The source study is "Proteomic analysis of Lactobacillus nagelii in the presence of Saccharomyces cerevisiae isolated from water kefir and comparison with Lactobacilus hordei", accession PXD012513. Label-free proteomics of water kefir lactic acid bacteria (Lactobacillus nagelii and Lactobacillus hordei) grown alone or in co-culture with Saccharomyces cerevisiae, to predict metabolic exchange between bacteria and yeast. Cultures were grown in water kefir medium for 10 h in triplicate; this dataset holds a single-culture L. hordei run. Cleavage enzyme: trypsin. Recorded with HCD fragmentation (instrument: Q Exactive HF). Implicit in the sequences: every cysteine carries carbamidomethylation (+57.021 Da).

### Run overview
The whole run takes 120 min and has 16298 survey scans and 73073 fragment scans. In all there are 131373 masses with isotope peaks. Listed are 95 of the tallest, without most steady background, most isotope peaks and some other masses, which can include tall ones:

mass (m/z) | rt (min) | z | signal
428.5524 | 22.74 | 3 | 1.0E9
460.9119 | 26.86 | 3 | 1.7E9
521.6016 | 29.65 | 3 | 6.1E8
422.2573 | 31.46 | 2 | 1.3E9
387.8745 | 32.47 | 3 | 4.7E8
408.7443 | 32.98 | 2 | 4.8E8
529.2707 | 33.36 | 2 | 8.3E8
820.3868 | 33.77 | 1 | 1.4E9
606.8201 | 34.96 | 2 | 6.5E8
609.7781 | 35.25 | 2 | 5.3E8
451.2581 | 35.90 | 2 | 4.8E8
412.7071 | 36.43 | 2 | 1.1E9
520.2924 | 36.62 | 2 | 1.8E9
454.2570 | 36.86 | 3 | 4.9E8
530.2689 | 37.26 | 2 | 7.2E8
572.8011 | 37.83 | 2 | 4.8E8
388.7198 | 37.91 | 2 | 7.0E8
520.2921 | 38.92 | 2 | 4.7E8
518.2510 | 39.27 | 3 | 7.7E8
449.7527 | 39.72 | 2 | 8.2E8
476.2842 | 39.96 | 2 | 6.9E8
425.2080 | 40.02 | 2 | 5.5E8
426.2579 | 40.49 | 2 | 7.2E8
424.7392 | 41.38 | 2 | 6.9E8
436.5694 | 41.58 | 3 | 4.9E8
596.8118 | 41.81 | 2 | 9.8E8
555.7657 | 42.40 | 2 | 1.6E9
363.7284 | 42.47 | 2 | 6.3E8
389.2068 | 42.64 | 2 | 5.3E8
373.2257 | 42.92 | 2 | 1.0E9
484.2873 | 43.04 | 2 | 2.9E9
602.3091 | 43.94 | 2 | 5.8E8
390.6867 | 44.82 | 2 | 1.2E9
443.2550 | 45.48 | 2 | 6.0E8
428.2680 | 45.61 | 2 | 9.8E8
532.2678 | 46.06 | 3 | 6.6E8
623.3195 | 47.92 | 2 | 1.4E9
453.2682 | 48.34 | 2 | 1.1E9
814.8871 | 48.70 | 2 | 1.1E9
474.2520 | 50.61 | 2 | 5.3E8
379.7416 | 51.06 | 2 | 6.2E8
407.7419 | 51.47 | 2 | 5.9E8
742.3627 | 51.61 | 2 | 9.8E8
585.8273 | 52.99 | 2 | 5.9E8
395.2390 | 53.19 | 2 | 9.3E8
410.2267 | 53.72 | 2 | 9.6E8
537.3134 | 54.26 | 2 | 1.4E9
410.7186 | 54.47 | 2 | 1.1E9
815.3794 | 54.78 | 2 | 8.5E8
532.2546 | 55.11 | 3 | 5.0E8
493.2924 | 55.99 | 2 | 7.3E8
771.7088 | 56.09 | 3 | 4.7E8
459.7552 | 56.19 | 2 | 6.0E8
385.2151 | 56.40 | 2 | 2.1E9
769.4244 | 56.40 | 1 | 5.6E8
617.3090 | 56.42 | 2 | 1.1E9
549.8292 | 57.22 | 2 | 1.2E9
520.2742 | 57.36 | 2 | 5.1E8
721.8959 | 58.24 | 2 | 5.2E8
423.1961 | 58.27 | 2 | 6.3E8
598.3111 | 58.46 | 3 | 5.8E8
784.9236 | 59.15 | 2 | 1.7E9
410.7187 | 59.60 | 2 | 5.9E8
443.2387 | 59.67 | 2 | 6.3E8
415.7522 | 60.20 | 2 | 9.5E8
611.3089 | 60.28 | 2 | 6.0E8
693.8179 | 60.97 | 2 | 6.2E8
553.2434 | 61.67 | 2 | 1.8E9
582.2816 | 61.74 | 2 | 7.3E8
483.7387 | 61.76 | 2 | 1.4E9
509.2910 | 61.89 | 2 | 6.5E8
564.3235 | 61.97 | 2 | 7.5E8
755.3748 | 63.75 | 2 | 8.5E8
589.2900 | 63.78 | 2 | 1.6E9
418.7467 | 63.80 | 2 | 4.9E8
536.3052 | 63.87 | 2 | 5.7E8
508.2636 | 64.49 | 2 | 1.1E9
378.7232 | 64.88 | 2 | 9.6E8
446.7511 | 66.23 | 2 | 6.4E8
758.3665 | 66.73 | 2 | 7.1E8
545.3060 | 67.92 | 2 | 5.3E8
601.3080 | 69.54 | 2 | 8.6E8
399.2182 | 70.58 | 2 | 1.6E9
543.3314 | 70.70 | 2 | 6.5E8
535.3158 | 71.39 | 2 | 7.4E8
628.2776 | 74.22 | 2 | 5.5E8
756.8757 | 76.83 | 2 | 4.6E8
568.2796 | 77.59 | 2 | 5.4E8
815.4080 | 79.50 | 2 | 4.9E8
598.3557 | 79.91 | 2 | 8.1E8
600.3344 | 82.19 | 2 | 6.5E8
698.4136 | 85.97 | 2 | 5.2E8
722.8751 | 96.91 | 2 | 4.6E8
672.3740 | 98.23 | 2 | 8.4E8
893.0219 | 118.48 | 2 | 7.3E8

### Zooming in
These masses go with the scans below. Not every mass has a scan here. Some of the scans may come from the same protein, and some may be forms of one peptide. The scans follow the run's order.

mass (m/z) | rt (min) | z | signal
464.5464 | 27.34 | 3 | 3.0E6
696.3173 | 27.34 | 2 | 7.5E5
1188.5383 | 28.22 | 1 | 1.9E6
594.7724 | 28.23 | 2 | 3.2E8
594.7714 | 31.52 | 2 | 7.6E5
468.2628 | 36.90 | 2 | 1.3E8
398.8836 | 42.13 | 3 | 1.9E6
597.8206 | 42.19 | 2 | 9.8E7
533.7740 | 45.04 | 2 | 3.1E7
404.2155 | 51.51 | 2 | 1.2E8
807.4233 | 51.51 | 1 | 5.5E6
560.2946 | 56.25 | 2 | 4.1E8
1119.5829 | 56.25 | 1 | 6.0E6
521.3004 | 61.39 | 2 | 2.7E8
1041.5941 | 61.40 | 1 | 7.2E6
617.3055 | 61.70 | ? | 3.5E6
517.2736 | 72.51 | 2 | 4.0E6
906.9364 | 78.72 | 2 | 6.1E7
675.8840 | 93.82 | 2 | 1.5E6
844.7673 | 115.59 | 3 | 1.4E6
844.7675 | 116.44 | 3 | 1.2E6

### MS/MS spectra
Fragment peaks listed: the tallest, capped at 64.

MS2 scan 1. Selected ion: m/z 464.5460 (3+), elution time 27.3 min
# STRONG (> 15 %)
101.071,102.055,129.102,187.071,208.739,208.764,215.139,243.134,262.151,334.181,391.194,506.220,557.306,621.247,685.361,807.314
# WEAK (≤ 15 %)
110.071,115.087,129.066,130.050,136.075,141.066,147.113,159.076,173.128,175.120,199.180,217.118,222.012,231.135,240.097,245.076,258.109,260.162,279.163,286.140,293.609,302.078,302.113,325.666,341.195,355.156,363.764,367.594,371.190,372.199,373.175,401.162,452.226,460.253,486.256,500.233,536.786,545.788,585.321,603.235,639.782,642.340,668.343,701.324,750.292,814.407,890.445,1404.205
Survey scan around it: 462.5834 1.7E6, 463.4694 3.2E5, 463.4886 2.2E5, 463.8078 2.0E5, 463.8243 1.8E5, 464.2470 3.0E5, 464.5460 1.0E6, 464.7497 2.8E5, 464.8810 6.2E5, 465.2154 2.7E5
Candidates:
* LKEDVGEDDESR, 0.99
From: MFS transporter (BSQ49_10680, A0A3S6QWJ6, Liquorilactobacillus hordei)
Fragment ions:
102.055 E immonium
175.120 y1
262.151 y2
286.140 int(VGE)
373.175 int(KED)
391.194 y3
486.256 b4
506.220 y4
585.321 b5
603.235 y5-H2O
621.247 y5
639.782 y11²⁺
642.340 b6
750.292 y6
807.314 y7

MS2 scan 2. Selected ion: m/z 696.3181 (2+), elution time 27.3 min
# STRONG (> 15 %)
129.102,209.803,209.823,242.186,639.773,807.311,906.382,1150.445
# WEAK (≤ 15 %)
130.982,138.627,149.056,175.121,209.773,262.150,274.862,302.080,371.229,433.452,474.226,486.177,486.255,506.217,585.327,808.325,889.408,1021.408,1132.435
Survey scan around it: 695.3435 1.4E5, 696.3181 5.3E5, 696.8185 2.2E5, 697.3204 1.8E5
The same neutral mass as scan 1, at another charge and at about the same time. Shared peaks include that scan's b4, b5, y1, y2, y4, y7 and y11²⁺.
Candidates:
* LKEDVGEDDESR, 0.99
From: MFS transporter (BSQ49_10680, A0A3S6QWJ6, Liquorilactobacillus hordei)
Fragment ions:
175.121 y1
242.186 b2
262.150 y2
371.229 b3
486.255 b4
506.217 y4
585.327 b5
639.773 y11²⁺
807.311 y7
906.382 y8
1021.408 y9
1132.435 y10-H2O
1150.445 y10

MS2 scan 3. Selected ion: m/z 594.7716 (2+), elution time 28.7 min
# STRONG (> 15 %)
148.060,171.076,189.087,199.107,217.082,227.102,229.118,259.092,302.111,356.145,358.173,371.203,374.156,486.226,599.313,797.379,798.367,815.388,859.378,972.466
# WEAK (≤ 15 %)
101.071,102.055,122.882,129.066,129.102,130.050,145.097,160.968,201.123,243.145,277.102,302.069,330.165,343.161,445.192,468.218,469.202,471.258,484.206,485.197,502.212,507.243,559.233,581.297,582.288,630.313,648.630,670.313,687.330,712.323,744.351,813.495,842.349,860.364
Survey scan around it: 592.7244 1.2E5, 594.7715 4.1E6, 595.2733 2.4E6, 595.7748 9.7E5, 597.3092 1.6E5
Candidates:
* TDLDNKQPEE, 0.99
From: Universal stress protein (BSQ49_04600, A0A3S6QNS9, Liquorilactobacillus hordei)
Fragment ions:
101.071 Q immonium
102.055 E immonium
130.050 y1-H2O
148.060 y1
189.087 a2
199.107 int(PE-CO)
201.123 int(DL-CO)
217.082 b2
227.102 int(PE)
229.118 int(DL)
243.145 int(NK)
259.092 y2-H2O
277.102 y2
330.165 b3
343.161 int(LDN)
356.145 y3-H2O
358.173 int(DNK)
371.203 int(NKQ)
374.156 y3
445.192 b4
471.258 int(LDNK)
484.206 y4-H2O
502.212 y4
559.233 b5
630.313 y5
687.330 b6
744.351 y6
797.379 b7-H2O
798.367 b7-NH3
815.388 b7
842.349 y7-NH3
859.378 y7
972.466 y8

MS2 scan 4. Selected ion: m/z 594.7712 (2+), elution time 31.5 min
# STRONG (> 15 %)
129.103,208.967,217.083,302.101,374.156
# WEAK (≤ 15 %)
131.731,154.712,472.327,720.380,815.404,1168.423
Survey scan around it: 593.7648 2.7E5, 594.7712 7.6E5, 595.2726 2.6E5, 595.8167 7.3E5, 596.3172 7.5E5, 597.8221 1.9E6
The same precursor as scan 3, but 3 min later. Recurring here: that scan's b2, b7 and y3.
Candidates:
* TDLDNKQPEE, 0.60
From: Universal stress protein (BSQ49_04600, A0A3S6QNS9, Liquorilactobacillus hordei), if the peptide is right
Fragment ions:
217.083 b2
374.156 y3
815.404 b7

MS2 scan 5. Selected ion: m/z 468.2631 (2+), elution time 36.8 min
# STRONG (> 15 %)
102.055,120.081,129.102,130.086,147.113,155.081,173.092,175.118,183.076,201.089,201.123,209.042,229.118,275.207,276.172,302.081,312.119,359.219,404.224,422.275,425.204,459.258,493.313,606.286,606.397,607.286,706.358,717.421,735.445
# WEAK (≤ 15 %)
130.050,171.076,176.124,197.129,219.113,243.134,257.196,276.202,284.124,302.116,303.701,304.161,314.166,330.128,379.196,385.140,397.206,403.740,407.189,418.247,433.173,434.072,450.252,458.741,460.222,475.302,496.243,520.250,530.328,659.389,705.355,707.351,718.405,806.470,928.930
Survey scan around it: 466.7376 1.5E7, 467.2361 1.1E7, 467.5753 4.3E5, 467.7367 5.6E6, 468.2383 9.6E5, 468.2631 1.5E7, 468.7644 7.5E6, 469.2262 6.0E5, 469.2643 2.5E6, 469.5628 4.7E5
Candidates:
* EAELAFKK, 0.99
From: Universal stress protein (BSQ49_04600, A0A3S6QNS9, Liquorilactobacillus hordei)
Fragment ions:
102.055 a1
120.081 F immonium
129.102 y1-H2O
130.086 y1-NH3
147.113 y1
173.092 a2
183.076 b2-H2O
201.089 b2
219.113 int(AF)
243.134 int(EL)
257.196 y2-H2O
275.207 y2
276.172 int(FK)
303.701 y5²⁺
312.119 b3-H2O
330.128 b3
359.219 y6-H2O²⁺
403.740 y7²⁺
422.275 y3
425.204 b4-H2O
459.258 precursor-H2O²⁺
475.302 y4-H2O
493.313 y4
496.243 b5-H2O
606.397 y5
717.421 y6-H2O
718.405 y6-NH3
735.445 y6
806.470 y7

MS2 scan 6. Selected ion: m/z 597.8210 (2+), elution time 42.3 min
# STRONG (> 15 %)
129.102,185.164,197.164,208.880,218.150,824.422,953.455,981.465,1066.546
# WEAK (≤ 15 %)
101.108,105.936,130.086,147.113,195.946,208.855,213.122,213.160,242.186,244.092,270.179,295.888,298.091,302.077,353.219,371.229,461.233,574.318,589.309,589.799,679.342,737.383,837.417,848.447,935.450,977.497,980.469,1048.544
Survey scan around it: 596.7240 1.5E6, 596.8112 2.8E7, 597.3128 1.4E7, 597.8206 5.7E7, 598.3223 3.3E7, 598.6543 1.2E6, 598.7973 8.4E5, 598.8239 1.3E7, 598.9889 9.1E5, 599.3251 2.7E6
Candidates:
* KIESYINEAK, 0.99
From: Universal stress protein (BSQ49_04600, A0A3S6QNS9, Liquorilactobacillus hordei)
Fragment ions:
101.108 a1
129.102 y1-H2O
130.086 y1-NH3
147.113 y1
218.150 y2
242.186 b2
244.092 int(NE)
353.219 b3-H2O
371.229 b3
461.233 y4
574.318 y5
589.309 precursor-NH3²⁺
737.383 y6
824.422 y7
848.447 b7
935.450 y8-H2O
953.455 y8
977.497 b8
1048.544 b9
1066.546 y9

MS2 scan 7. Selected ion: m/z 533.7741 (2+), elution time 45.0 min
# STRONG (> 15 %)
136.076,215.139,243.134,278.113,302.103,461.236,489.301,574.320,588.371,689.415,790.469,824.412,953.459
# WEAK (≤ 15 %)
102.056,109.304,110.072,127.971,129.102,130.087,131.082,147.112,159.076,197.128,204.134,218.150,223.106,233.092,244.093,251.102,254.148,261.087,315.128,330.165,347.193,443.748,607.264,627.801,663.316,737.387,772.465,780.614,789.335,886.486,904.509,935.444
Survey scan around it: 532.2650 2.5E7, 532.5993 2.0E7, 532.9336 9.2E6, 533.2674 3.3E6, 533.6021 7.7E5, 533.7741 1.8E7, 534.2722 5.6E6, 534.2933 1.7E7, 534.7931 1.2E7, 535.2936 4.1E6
Compared with scan 6, this peptide measures about 128.09 Da lighter. Recurring here: scan 6's y1, y2, y4, y5, y6, y7 and y8. Moved by the same mass: scan 6's b3 to 243.134 (b2 here).
Candidates:
* IESYINEAK, 0.99
From: Universal stress protein (BSQ49_04600, A0A3S6QNS9, Liquorilactobacillus hordei)
Fragment ions:
102.056 E immonium
129.102 y1-H2O
130.087 y1-NH3
136.076 Y immonium
147.112 y1
215.139 a2
218.150 y2
223.106 int(SY-CO)
233.092 int(SY-H2O)
243.134 b2
244.093 int(NE)
251.102 int(SY)
315.128 int(NEA)
330.165 b3
347.193 y3
461.236 y4
574.320 y5
737.387 y6
824.412 y7
935.444 y8-H2O
953.459 y8
Likely also present: YNTTVTQLK (2+, m/z 534.29): b2 278.113, y4 489.301, y5 588.371, y6 689.415, y7 790.469, y8 904.509

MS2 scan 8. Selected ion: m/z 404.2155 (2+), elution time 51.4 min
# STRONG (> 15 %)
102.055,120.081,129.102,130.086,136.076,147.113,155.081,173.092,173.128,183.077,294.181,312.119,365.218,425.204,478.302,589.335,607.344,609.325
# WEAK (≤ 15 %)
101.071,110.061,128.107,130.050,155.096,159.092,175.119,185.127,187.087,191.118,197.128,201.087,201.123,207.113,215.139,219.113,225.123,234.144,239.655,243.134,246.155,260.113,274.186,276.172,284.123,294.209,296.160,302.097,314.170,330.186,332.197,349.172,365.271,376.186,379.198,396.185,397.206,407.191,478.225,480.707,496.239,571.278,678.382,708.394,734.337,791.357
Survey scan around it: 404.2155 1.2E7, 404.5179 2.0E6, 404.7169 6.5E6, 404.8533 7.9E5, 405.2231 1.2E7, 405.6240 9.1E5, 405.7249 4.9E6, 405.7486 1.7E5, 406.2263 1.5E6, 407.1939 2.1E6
Compared with scan 5, this peptide measures about 128.10 Da lighter. Recurring here: that scan's b2 and y1. Moved by the same mass, divided by the ion's charge: scan 5's y3 to 294.181 (y2 here), y4 to 365.218 (y3 here), y5 to 478.302 (y4 here), y5²⁺ to 239.655 (y4²⁺ here), y6 to 607.344 (y5 here).
Candidates:
* EAELAFK, 0.99
From: Universal stress protein (BSQ49_04600, A0A3S6QNS9, Liquorilactobacillus hordei)
Fragment ions:
102.055 a1
120.081 F immonium
129.102 y1-H2O
130.086 y1-NH3
147.113 y1
173.092 a2
183.077 b2-H2O
185.127 int(LA)
191.118 int(AF-CO)
201.087 b2
215.139 int(EL-CO)
219.113 int(AF)
225.123 int(EL-H2O)
239.655 y4²⁺
243.134 int(EL)
276.172 y2-H2O
294.181 y2
296.160 int(AEL-H2O)
312.119 b3-H2O
314.170 int(AEL)
332.197 int(LAF)
365.218 y3
425.204 b4-H2O
478.302 y4
496.239 b5-H2O
589.335 y5-H2O
607.344 y5
678.382 y6

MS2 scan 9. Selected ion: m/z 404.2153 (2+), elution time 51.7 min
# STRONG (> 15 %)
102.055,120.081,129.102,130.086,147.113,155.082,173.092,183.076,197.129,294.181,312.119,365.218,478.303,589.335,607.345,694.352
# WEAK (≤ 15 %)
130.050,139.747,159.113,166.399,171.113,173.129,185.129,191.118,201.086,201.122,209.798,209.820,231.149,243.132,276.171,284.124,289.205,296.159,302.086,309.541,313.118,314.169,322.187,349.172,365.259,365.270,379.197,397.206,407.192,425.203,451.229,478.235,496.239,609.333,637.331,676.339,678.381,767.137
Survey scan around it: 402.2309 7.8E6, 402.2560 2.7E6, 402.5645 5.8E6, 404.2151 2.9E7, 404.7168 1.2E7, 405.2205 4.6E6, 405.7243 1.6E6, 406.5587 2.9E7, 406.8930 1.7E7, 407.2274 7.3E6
Same precursor as scan 8 and at about the same time. Recurring here: scan 8's b2, y1, y2, y3, y4, y5 and y6.
Candidates:
* EAELAFK, 0.99
From: Universal stress protein (BSQ49_04600, A0A3S6QNS9, Liquorilactobacillus hordei)
Fragment ions:
102.055 a1
120.081 F immonium
129.102 y1-H2O
130.086 y1-NH3
147.113 y1
173.092 a2
183.076 b2-H2O
185.129 int(LA)
201.086 b2
243.132 int(EL)
276.171 y2-H2O
294.181 y2
296.159 int(AEL-H2O)
312.119 b3-H2O
314.169 int(AEL)
365.218 y3
425.203 b4-H2O
478.303 y4
496.239 b5-H2O
589.335 y5-H2O
607.345 y5
678.381 y6

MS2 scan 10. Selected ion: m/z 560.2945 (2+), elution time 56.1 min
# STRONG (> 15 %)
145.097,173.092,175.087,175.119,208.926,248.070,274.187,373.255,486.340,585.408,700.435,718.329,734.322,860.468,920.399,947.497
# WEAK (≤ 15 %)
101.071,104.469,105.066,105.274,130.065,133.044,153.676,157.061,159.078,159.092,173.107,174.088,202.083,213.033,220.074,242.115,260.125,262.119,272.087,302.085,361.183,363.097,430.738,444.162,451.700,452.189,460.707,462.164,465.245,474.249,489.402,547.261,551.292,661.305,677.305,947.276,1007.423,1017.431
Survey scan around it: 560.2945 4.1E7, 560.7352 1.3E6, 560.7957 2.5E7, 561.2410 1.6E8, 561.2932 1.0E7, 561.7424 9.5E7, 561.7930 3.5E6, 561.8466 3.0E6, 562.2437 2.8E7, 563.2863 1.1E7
Candidates:
* TASCDVLVVR, 0.99
From: Universal stress protein (BSQ49_04600, A0A3S6QNS9, Liquorilactobacillus hordei)
Fragment ions:
133.044 C(cam) immonium
145.097 a2
159.078 int(AS)
173.092 b2
175.119 y1
220.074 int(SC-CO)
242.115 b3-H2O
248.070 int(SC)
260.125 b3
274.187 y2
363.097 int(SCD)
373.255 y3
430.738 y7²⁺
462.164 int(SCDV)
465.245 y8-H2O²⁺
474.249 y8²⁺
486.340 y4
551.292 precursor-H2O²⁺
585.408 y5
700.435 y6
860.468 y7
947.497 y8

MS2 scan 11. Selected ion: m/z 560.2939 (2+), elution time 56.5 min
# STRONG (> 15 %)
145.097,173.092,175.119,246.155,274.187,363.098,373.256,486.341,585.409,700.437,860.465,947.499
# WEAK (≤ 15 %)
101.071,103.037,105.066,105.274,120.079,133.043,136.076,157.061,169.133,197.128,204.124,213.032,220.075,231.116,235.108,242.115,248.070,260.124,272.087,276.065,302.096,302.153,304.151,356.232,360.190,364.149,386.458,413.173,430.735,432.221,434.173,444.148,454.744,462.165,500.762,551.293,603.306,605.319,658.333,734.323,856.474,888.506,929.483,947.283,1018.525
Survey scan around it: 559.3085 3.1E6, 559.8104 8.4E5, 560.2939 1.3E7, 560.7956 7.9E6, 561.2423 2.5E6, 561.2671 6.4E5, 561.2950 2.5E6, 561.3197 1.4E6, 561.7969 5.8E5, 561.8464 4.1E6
The same precursor as scan 10 and at about the same time. The peaks in common include scan 10's y2, y3, y4, y5, y6, y7, y7²⁺ and y8.
Candidates:
* TASCDVLVVR, 0.99
From: Universal stress protein (BSQ49_04600, A0A3S6QNS9, Liquorilactobacillus hordei)
Fragment ions:
133.043 C(cam) immonium
145.097 a2
173.092 b2
175.119 y1
220.075 int(SC-CO)
242.115 b3-H2O
248.070 int(SC)
260.124 b3
274.187 y2
276.065 int(CD)
356.232 y3-NH3
363.098 int(SCD)
373.256 y3
430.735 y7²⁺
462.165 int(SCDV)
486.341 y4
500.762 y9-H2O²⁺
551.293 precursor-H2O²⁺
585.409 y5
700.437 y6
860.465 y7
929.483 y8-H2O
947.499 y8
1018.525 y9

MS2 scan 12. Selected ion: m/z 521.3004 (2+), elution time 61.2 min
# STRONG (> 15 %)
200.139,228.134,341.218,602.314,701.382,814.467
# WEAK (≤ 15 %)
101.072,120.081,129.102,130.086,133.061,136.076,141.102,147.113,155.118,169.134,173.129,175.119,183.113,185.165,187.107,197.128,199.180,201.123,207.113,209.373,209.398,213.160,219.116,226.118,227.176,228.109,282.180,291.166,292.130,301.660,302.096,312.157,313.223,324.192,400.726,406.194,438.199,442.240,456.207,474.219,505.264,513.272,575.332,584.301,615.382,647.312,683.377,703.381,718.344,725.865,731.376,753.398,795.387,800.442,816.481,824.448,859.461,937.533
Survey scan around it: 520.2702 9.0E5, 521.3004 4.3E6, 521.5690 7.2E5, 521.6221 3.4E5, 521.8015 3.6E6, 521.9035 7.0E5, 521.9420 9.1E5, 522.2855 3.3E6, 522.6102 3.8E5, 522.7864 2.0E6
Candidates:
* NILVPVDGSK, 0.99
From: Universal stress protein (BSQ49_04600, A0A3S6QNS9, Liquorilactobacillus hordei)
Fragment ions:
129.102 y1-H2O
130.086 y1-NH3
147.113 y1
169.134 int(VP-CO)
185.165 int(LV-CO)
197.128 int(VP)
199.180 int(IL-CO)
200.139 a2
213.160 int(LV)
227.176 int(IL)
228.134 b2
291.166 y3
301.660 y6²⁺
312.157 int(PVD)
313.223 a3
324.192 b3-NH3
341.218 b3
406.194 y4
456.207 int(PVDGS)
505.264 y5
584.301 y6-H2O
602.314 y6
683.377 y7-H2O
701.382 y7
814.467 y8

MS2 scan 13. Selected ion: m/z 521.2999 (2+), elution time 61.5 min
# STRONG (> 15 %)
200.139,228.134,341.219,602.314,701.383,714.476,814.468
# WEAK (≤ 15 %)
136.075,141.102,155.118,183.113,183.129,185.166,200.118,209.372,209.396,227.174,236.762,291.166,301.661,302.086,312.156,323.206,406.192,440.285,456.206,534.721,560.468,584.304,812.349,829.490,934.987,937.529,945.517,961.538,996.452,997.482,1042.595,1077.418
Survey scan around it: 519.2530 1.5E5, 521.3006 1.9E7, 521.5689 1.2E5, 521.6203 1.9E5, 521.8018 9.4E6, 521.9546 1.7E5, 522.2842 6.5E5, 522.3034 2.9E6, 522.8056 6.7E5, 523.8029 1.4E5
The same precursor as scan 12 and at about the same time. Shared peaks include that scan's b2, b3, y3, y4, y6, y6²⁺, y7 and y8.
Candidates:
* NILVPVDGSK, 0.99
From: Universal stress protein (BSQ49_04600, A0A3S6QNS9, Liquorilactobacillus hordei)
Fragment ions:
200.139 a2
227.174 int(IL)
228.134 b2
291.166 y3
301.661 y6²⁺
312.156 int(PVD)
323.206 b3-H2O
341.219 b3
406.192 y4
440.285 b4
456.206 int(PVDGS)
584.304 y6-H2O
602.314 y6
701.383 y7
814.468 y8

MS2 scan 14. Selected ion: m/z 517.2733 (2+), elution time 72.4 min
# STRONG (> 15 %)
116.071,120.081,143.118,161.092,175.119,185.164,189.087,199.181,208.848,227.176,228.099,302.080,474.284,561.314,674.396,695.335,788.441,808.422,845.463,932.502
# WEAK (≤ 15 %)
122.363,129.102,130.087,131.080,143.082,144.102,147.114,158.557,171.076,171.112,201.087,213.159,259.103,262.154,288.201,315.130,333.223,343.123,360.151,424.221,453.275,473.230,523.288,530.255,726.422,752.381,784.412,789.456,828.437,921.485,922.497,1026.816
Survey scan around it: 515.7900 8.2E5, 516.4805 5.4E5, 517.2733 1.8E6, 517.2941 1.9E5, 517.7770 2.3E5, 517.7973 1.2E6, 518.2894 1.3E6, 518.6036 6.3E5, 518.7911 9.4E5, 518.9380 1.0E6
Candidates:
* TSNGGNRLSK, 0.50
* TSGNGNRLSK, 0.10
Two adjacent residues could be the other way round.
From: Protein DSE3 (DSE3, Q08729, Saccharomyces cerevisiae), if the peptide is right
Fragment ions (top candidate):
129.102 y1-H2O
130.087 y1-NH3
147.114 y1
161.092 a2
171.076 b2-H2O
189.087 b2
259.103 int(SNG)
343.123 b4-NH3
360.151 b4
674.396 y6
828.437 y8-NH3
845.463 y8
932.502 y9

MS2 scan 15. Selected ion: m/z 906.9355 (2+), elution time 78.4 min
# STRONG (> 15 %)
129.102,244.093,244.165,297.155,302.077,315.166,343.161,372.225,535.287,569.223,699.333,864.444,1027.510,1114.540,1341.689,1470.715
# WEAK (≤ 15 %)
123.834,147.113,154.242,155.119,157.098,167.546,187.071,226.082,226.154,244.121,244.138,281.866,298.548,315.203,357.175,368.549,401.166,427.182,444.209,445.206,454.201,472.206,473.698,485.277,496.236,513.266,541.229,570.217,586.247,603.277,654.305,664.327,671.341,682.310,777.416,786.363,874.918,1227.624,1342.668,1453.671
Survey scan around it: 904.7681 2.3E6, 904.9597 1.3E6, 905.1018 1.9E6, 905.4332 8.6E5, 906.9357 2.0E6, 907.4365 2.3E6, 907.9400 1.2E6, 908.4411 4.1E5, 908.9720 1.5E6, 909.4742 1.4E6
Candidates:
* ADGVENISYSIEYGAPK, 0.99
From: Universal stress protein (BSQ49_04600, A0A3S6QNS9, Liquorilactobacillus hordei)
Fragment ions:
129.102 y1-H2O
147.113 y1
157.098 int(GV)
187.071 b2
226.082 b3-H2O
226.154 y2-H2O
244.093 b3
244.165 y2
315.166 a4
315.203 y3
343.161 b4
357.175 int(ENI)
372.225 y4
401.166 int(DGVE)
444.209 a5
472.206 b5
535.287 y5
569.223 b6-NH3
586.247 b6
664.327 y6
671.341 y12²⁺
682.310 b7-NH3
699.333 b7
777.416 y7
786.363 b8
864.444 y8
1027.510 y9
1114.540 y10
1227.624 y11
1453.671 y13-NH3
1470.715 y13

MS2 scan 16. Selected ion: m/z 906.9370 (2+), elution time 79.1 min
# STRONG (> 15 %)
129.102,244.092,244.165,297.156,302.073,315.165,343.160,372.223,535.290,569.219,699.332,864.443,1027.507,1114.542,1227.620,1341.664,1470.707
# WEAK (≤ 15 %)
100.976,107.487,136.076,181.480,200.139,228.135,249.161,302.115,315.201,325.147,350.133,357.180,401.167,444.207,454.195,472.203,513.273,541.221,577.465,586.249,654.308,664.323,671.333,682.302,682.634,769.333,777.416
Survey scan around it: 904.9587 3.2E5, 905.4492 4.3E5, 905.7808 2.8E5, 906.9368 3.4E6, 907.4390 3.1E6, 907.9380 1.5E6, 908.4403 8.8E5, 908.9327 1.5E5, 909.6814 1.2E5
The same precursor as scan 15. Recurring here: scan 15's y6, y7, y8, y9, y10, y11, y12²⁺ and y13.
Candidates:
* ADGVENISYSIEYGAPK, 0.99
From: Universal stress protein (BSQ49_04600, A0A3S6QNS9, Liquorilactobacillus hordei)
Fragment ions:
129.102 y1-H2O
136.076 Y immonium
200.139 int(NI-CO)
228.135 int(NI)
244.092 b3
244.165 y2
315.165 a4
315.201 y3
325.147 b4-H2O
343.160 b4
350.133 int(EYG)
372.223 y4
401.167 int(DGVE)
444.207 a5
454.195 b5-H2O
472.203 b5
535.290 y5
569.219 b6-NH3
586.249 b6
664.323 y6
671.333 y12²⁺
682.302 b7-NH3
699.332 b7
769.333 b8-NH3
777.416 y7
864.443 y8
1027.507 y9
1114.542 y10
1227.620 y11
1341.664 y12
1470.707 y13

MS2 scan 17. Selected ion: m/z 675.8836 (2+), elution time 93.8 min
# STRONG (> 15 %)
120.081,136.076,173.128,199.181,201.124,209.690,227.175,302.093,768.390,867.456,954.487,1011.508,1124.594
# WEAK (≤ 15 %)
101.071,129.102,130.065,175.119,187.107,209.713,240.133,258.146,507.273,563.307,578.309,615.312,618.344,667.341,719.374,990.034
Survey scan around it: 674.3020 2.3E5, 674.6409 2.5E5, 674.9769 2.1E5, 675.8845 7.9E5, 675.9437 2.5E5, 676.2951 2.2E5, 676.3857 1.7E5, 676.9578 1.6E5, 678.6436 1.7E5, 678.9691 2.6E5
Candidates:
* LLLGSVTEYVTR, 0.80
* LLIGSVTEYVTR, 0.20
These differ only by I and L, which have the same mass.
From: Universal stress protein (BSQ49_04600, A0A3S6QNS9, Liquorilactobacillus hordei)
Fragment ions (top candidate):
136.076 Y immonium
173.128 int(VT-CO)
175.119 y1
187.107 int(SV)
199.181 a2
201.124 int(VT)
227.175 b2
240.133 int(LGS-H2O)
258.146 int(LGS)
667.341 y5
768.390 y6
867.456 y7
954.487 y8
1011.508 y9
1124.594 y10

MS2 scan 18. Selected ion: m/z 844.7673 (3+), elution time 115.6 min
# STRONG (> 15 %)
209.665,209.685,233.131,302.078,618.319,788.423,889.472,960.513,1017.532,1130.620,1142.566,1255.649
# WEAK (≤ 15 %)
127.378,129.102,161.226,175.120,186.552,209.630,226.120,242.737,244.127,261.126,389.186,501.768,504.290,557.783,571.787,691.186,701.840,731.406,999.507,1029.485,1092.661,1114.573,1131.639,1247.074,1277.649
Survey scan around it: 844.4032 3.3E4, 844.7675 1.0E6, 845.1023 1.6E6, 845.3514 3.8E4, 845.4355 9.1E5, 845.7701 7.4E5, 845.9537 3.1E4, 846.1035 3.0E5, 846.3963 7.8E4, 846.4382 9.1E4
Candidates:
* DKPTELETDLIM(ox)IGATGLNTVER, 0.99
From: Universal stress protein (BSQ49_04600, A0A3S6QNS9, Liquorilactobacillus hordei)
Fragment ions:
175.120 y1
226.120 b2-H2O
233.131 int(IM(ox)-CO)
244.127 b2
261.126 int(IM(ox))
389.186 int(M(ox)IGA)
571.787 b10²⁺
618.319 y5
701.840 b12²⁺
731.406 y6
788.423 y7
889.472 y8
960.513 y9
999.507 y10-H2O
1017.532 y10
1029.485 b9
1130.620 y11
1142.566 b10
1255.649 b11
1277.649 y12

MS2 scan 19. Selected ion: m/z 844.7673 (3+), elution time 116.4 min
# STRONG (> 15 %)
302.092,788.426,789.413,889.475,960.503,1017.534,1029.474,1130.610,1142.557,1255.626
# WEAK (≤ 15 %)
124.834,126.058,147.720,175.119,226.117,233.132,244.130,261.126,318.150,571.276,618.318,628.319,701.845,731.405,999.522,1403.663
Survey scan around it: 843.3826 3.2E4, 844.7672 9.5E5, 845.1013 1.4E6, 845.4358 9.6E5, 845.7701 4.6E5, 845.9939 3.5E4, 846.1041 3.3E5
The same precursor as scan 18. The peaks in common include scan 18's y1, y5, y6, y7, y8, y9, y10 and y11.
Candidates:
* DKPTELETDLIM(ox)IGATGLNTVER, 0.99
From: Universal stress protein (BSQ49_04600, A0A3S6QNS9, Liquorilactobacillus hordei)
Fragment ions:
175.119 y1
226.117 b2-H2O
233.132 int(IM(ox)-CO)
244.130 b2
261.126 int(IM(ox))
318.150 int(M(ox)IG)
571.276 b5
618.318 y5
628.319 b11²⁺
701.845 b12²⁺
731.405 y6
788.426 y7
889.475 y8
960.503 y9
999.522 y10-H2O
1017.534 y10
1029.474 b9
1130.610 y11
1142.557 b10
1255.626 b11

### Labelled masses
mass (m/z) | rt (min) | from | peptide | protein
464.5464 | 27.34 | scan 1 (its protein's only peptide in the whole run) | LKEDVGEDDESR | MFS transporter (A0A3S6QWJ6) (rests on one peptide)
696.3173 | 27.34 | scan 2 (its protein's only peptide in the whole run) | LKEDVGEDDESR | MFS transporter (A0A3S6QWJ6) (rests on one peptide)
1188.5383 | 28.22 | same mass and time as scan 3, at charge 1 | TDLDNKQPEE | Universal stress protein (A0A3S6QNS9)
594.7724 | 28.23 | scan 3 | TDLDNKQPEE | Universal stress protein (A0A3S6QNS9)
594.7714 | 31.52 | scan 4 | TDLDNKQPEE (uncertain) | Universal stress protein (A0A3S6QNS9), if the peptide is right
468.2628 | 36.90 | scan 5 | EAELAFKK | Universal stress protein (A0A3S6QNS9)
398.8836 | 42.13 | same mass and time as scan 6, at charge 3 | KIESYINEAK | Universal stress protein (A0A3S6QNS9)
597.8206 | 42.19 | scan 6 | KIESYINEAK | Universal stress protein (A0A3S6QNS9)
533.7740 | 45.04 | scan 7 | IESYINEAK | Universal stress protein (A0A3S6QNS9)
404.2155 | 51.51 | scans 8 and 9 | EAELAFK | Universal stress protein (A0A3S6QNS9)
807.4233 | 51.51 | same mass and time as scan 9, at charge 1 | EAELAFK | Universal stress protein (A0A3S6QNS9)
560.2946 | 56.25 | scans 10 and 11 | TASCDVLVVR | Universal stress protein (A0A3S6QNS9)
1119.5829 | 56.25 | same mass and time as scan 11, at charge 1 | TASCDVLVVR | Universal stress protein (A0A3S6QNS9)
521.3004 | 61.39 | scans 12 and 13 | NILVPVDGSK | Universal stress protein (A0A3S6QNS9)
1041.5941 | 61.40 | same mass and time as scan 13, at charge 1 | NILVPVDGSK | Universal stress protein (A0A3S6QNS9)
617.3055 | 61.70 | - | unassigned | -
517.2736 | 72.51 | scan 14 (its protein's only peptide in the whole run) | TSNGGNRLSK (uncertain) | DSE3, if the peptide is right (rests on one peptide)
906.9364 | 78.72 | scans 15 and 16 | ADGVENISYSIEYGAPK | Universal stress protein (A0A3S6QNS9)
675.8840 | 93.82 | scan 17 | LLLGSVTEYVTR (I or L uncertain) | Universal stress protein (A0A3S6QNS9)
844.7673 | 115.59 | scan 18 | DKPTELETDLIM(ox)IGATGLNTVER | Universal stress protein (A0A3S6QNS9)
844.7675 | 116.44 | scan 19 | DKPTELETDLIM(ox)IGATGLNTVER | Universal stress protein (A0A3S6QNS9)

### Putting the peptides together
- Scans 3, 5, 6, 7, 8, 9, 10, 11, 12, 13, 15, 16, 17, 18 and 19: 10 peptides of Universal stress protein (BSQ49_04600, A0A3S6QNS9, Liquorilactobacillus hordei). These scans cover residues 7-24, 70-96 and 102-156 of its 156 residues. Scan 4 may belong here too.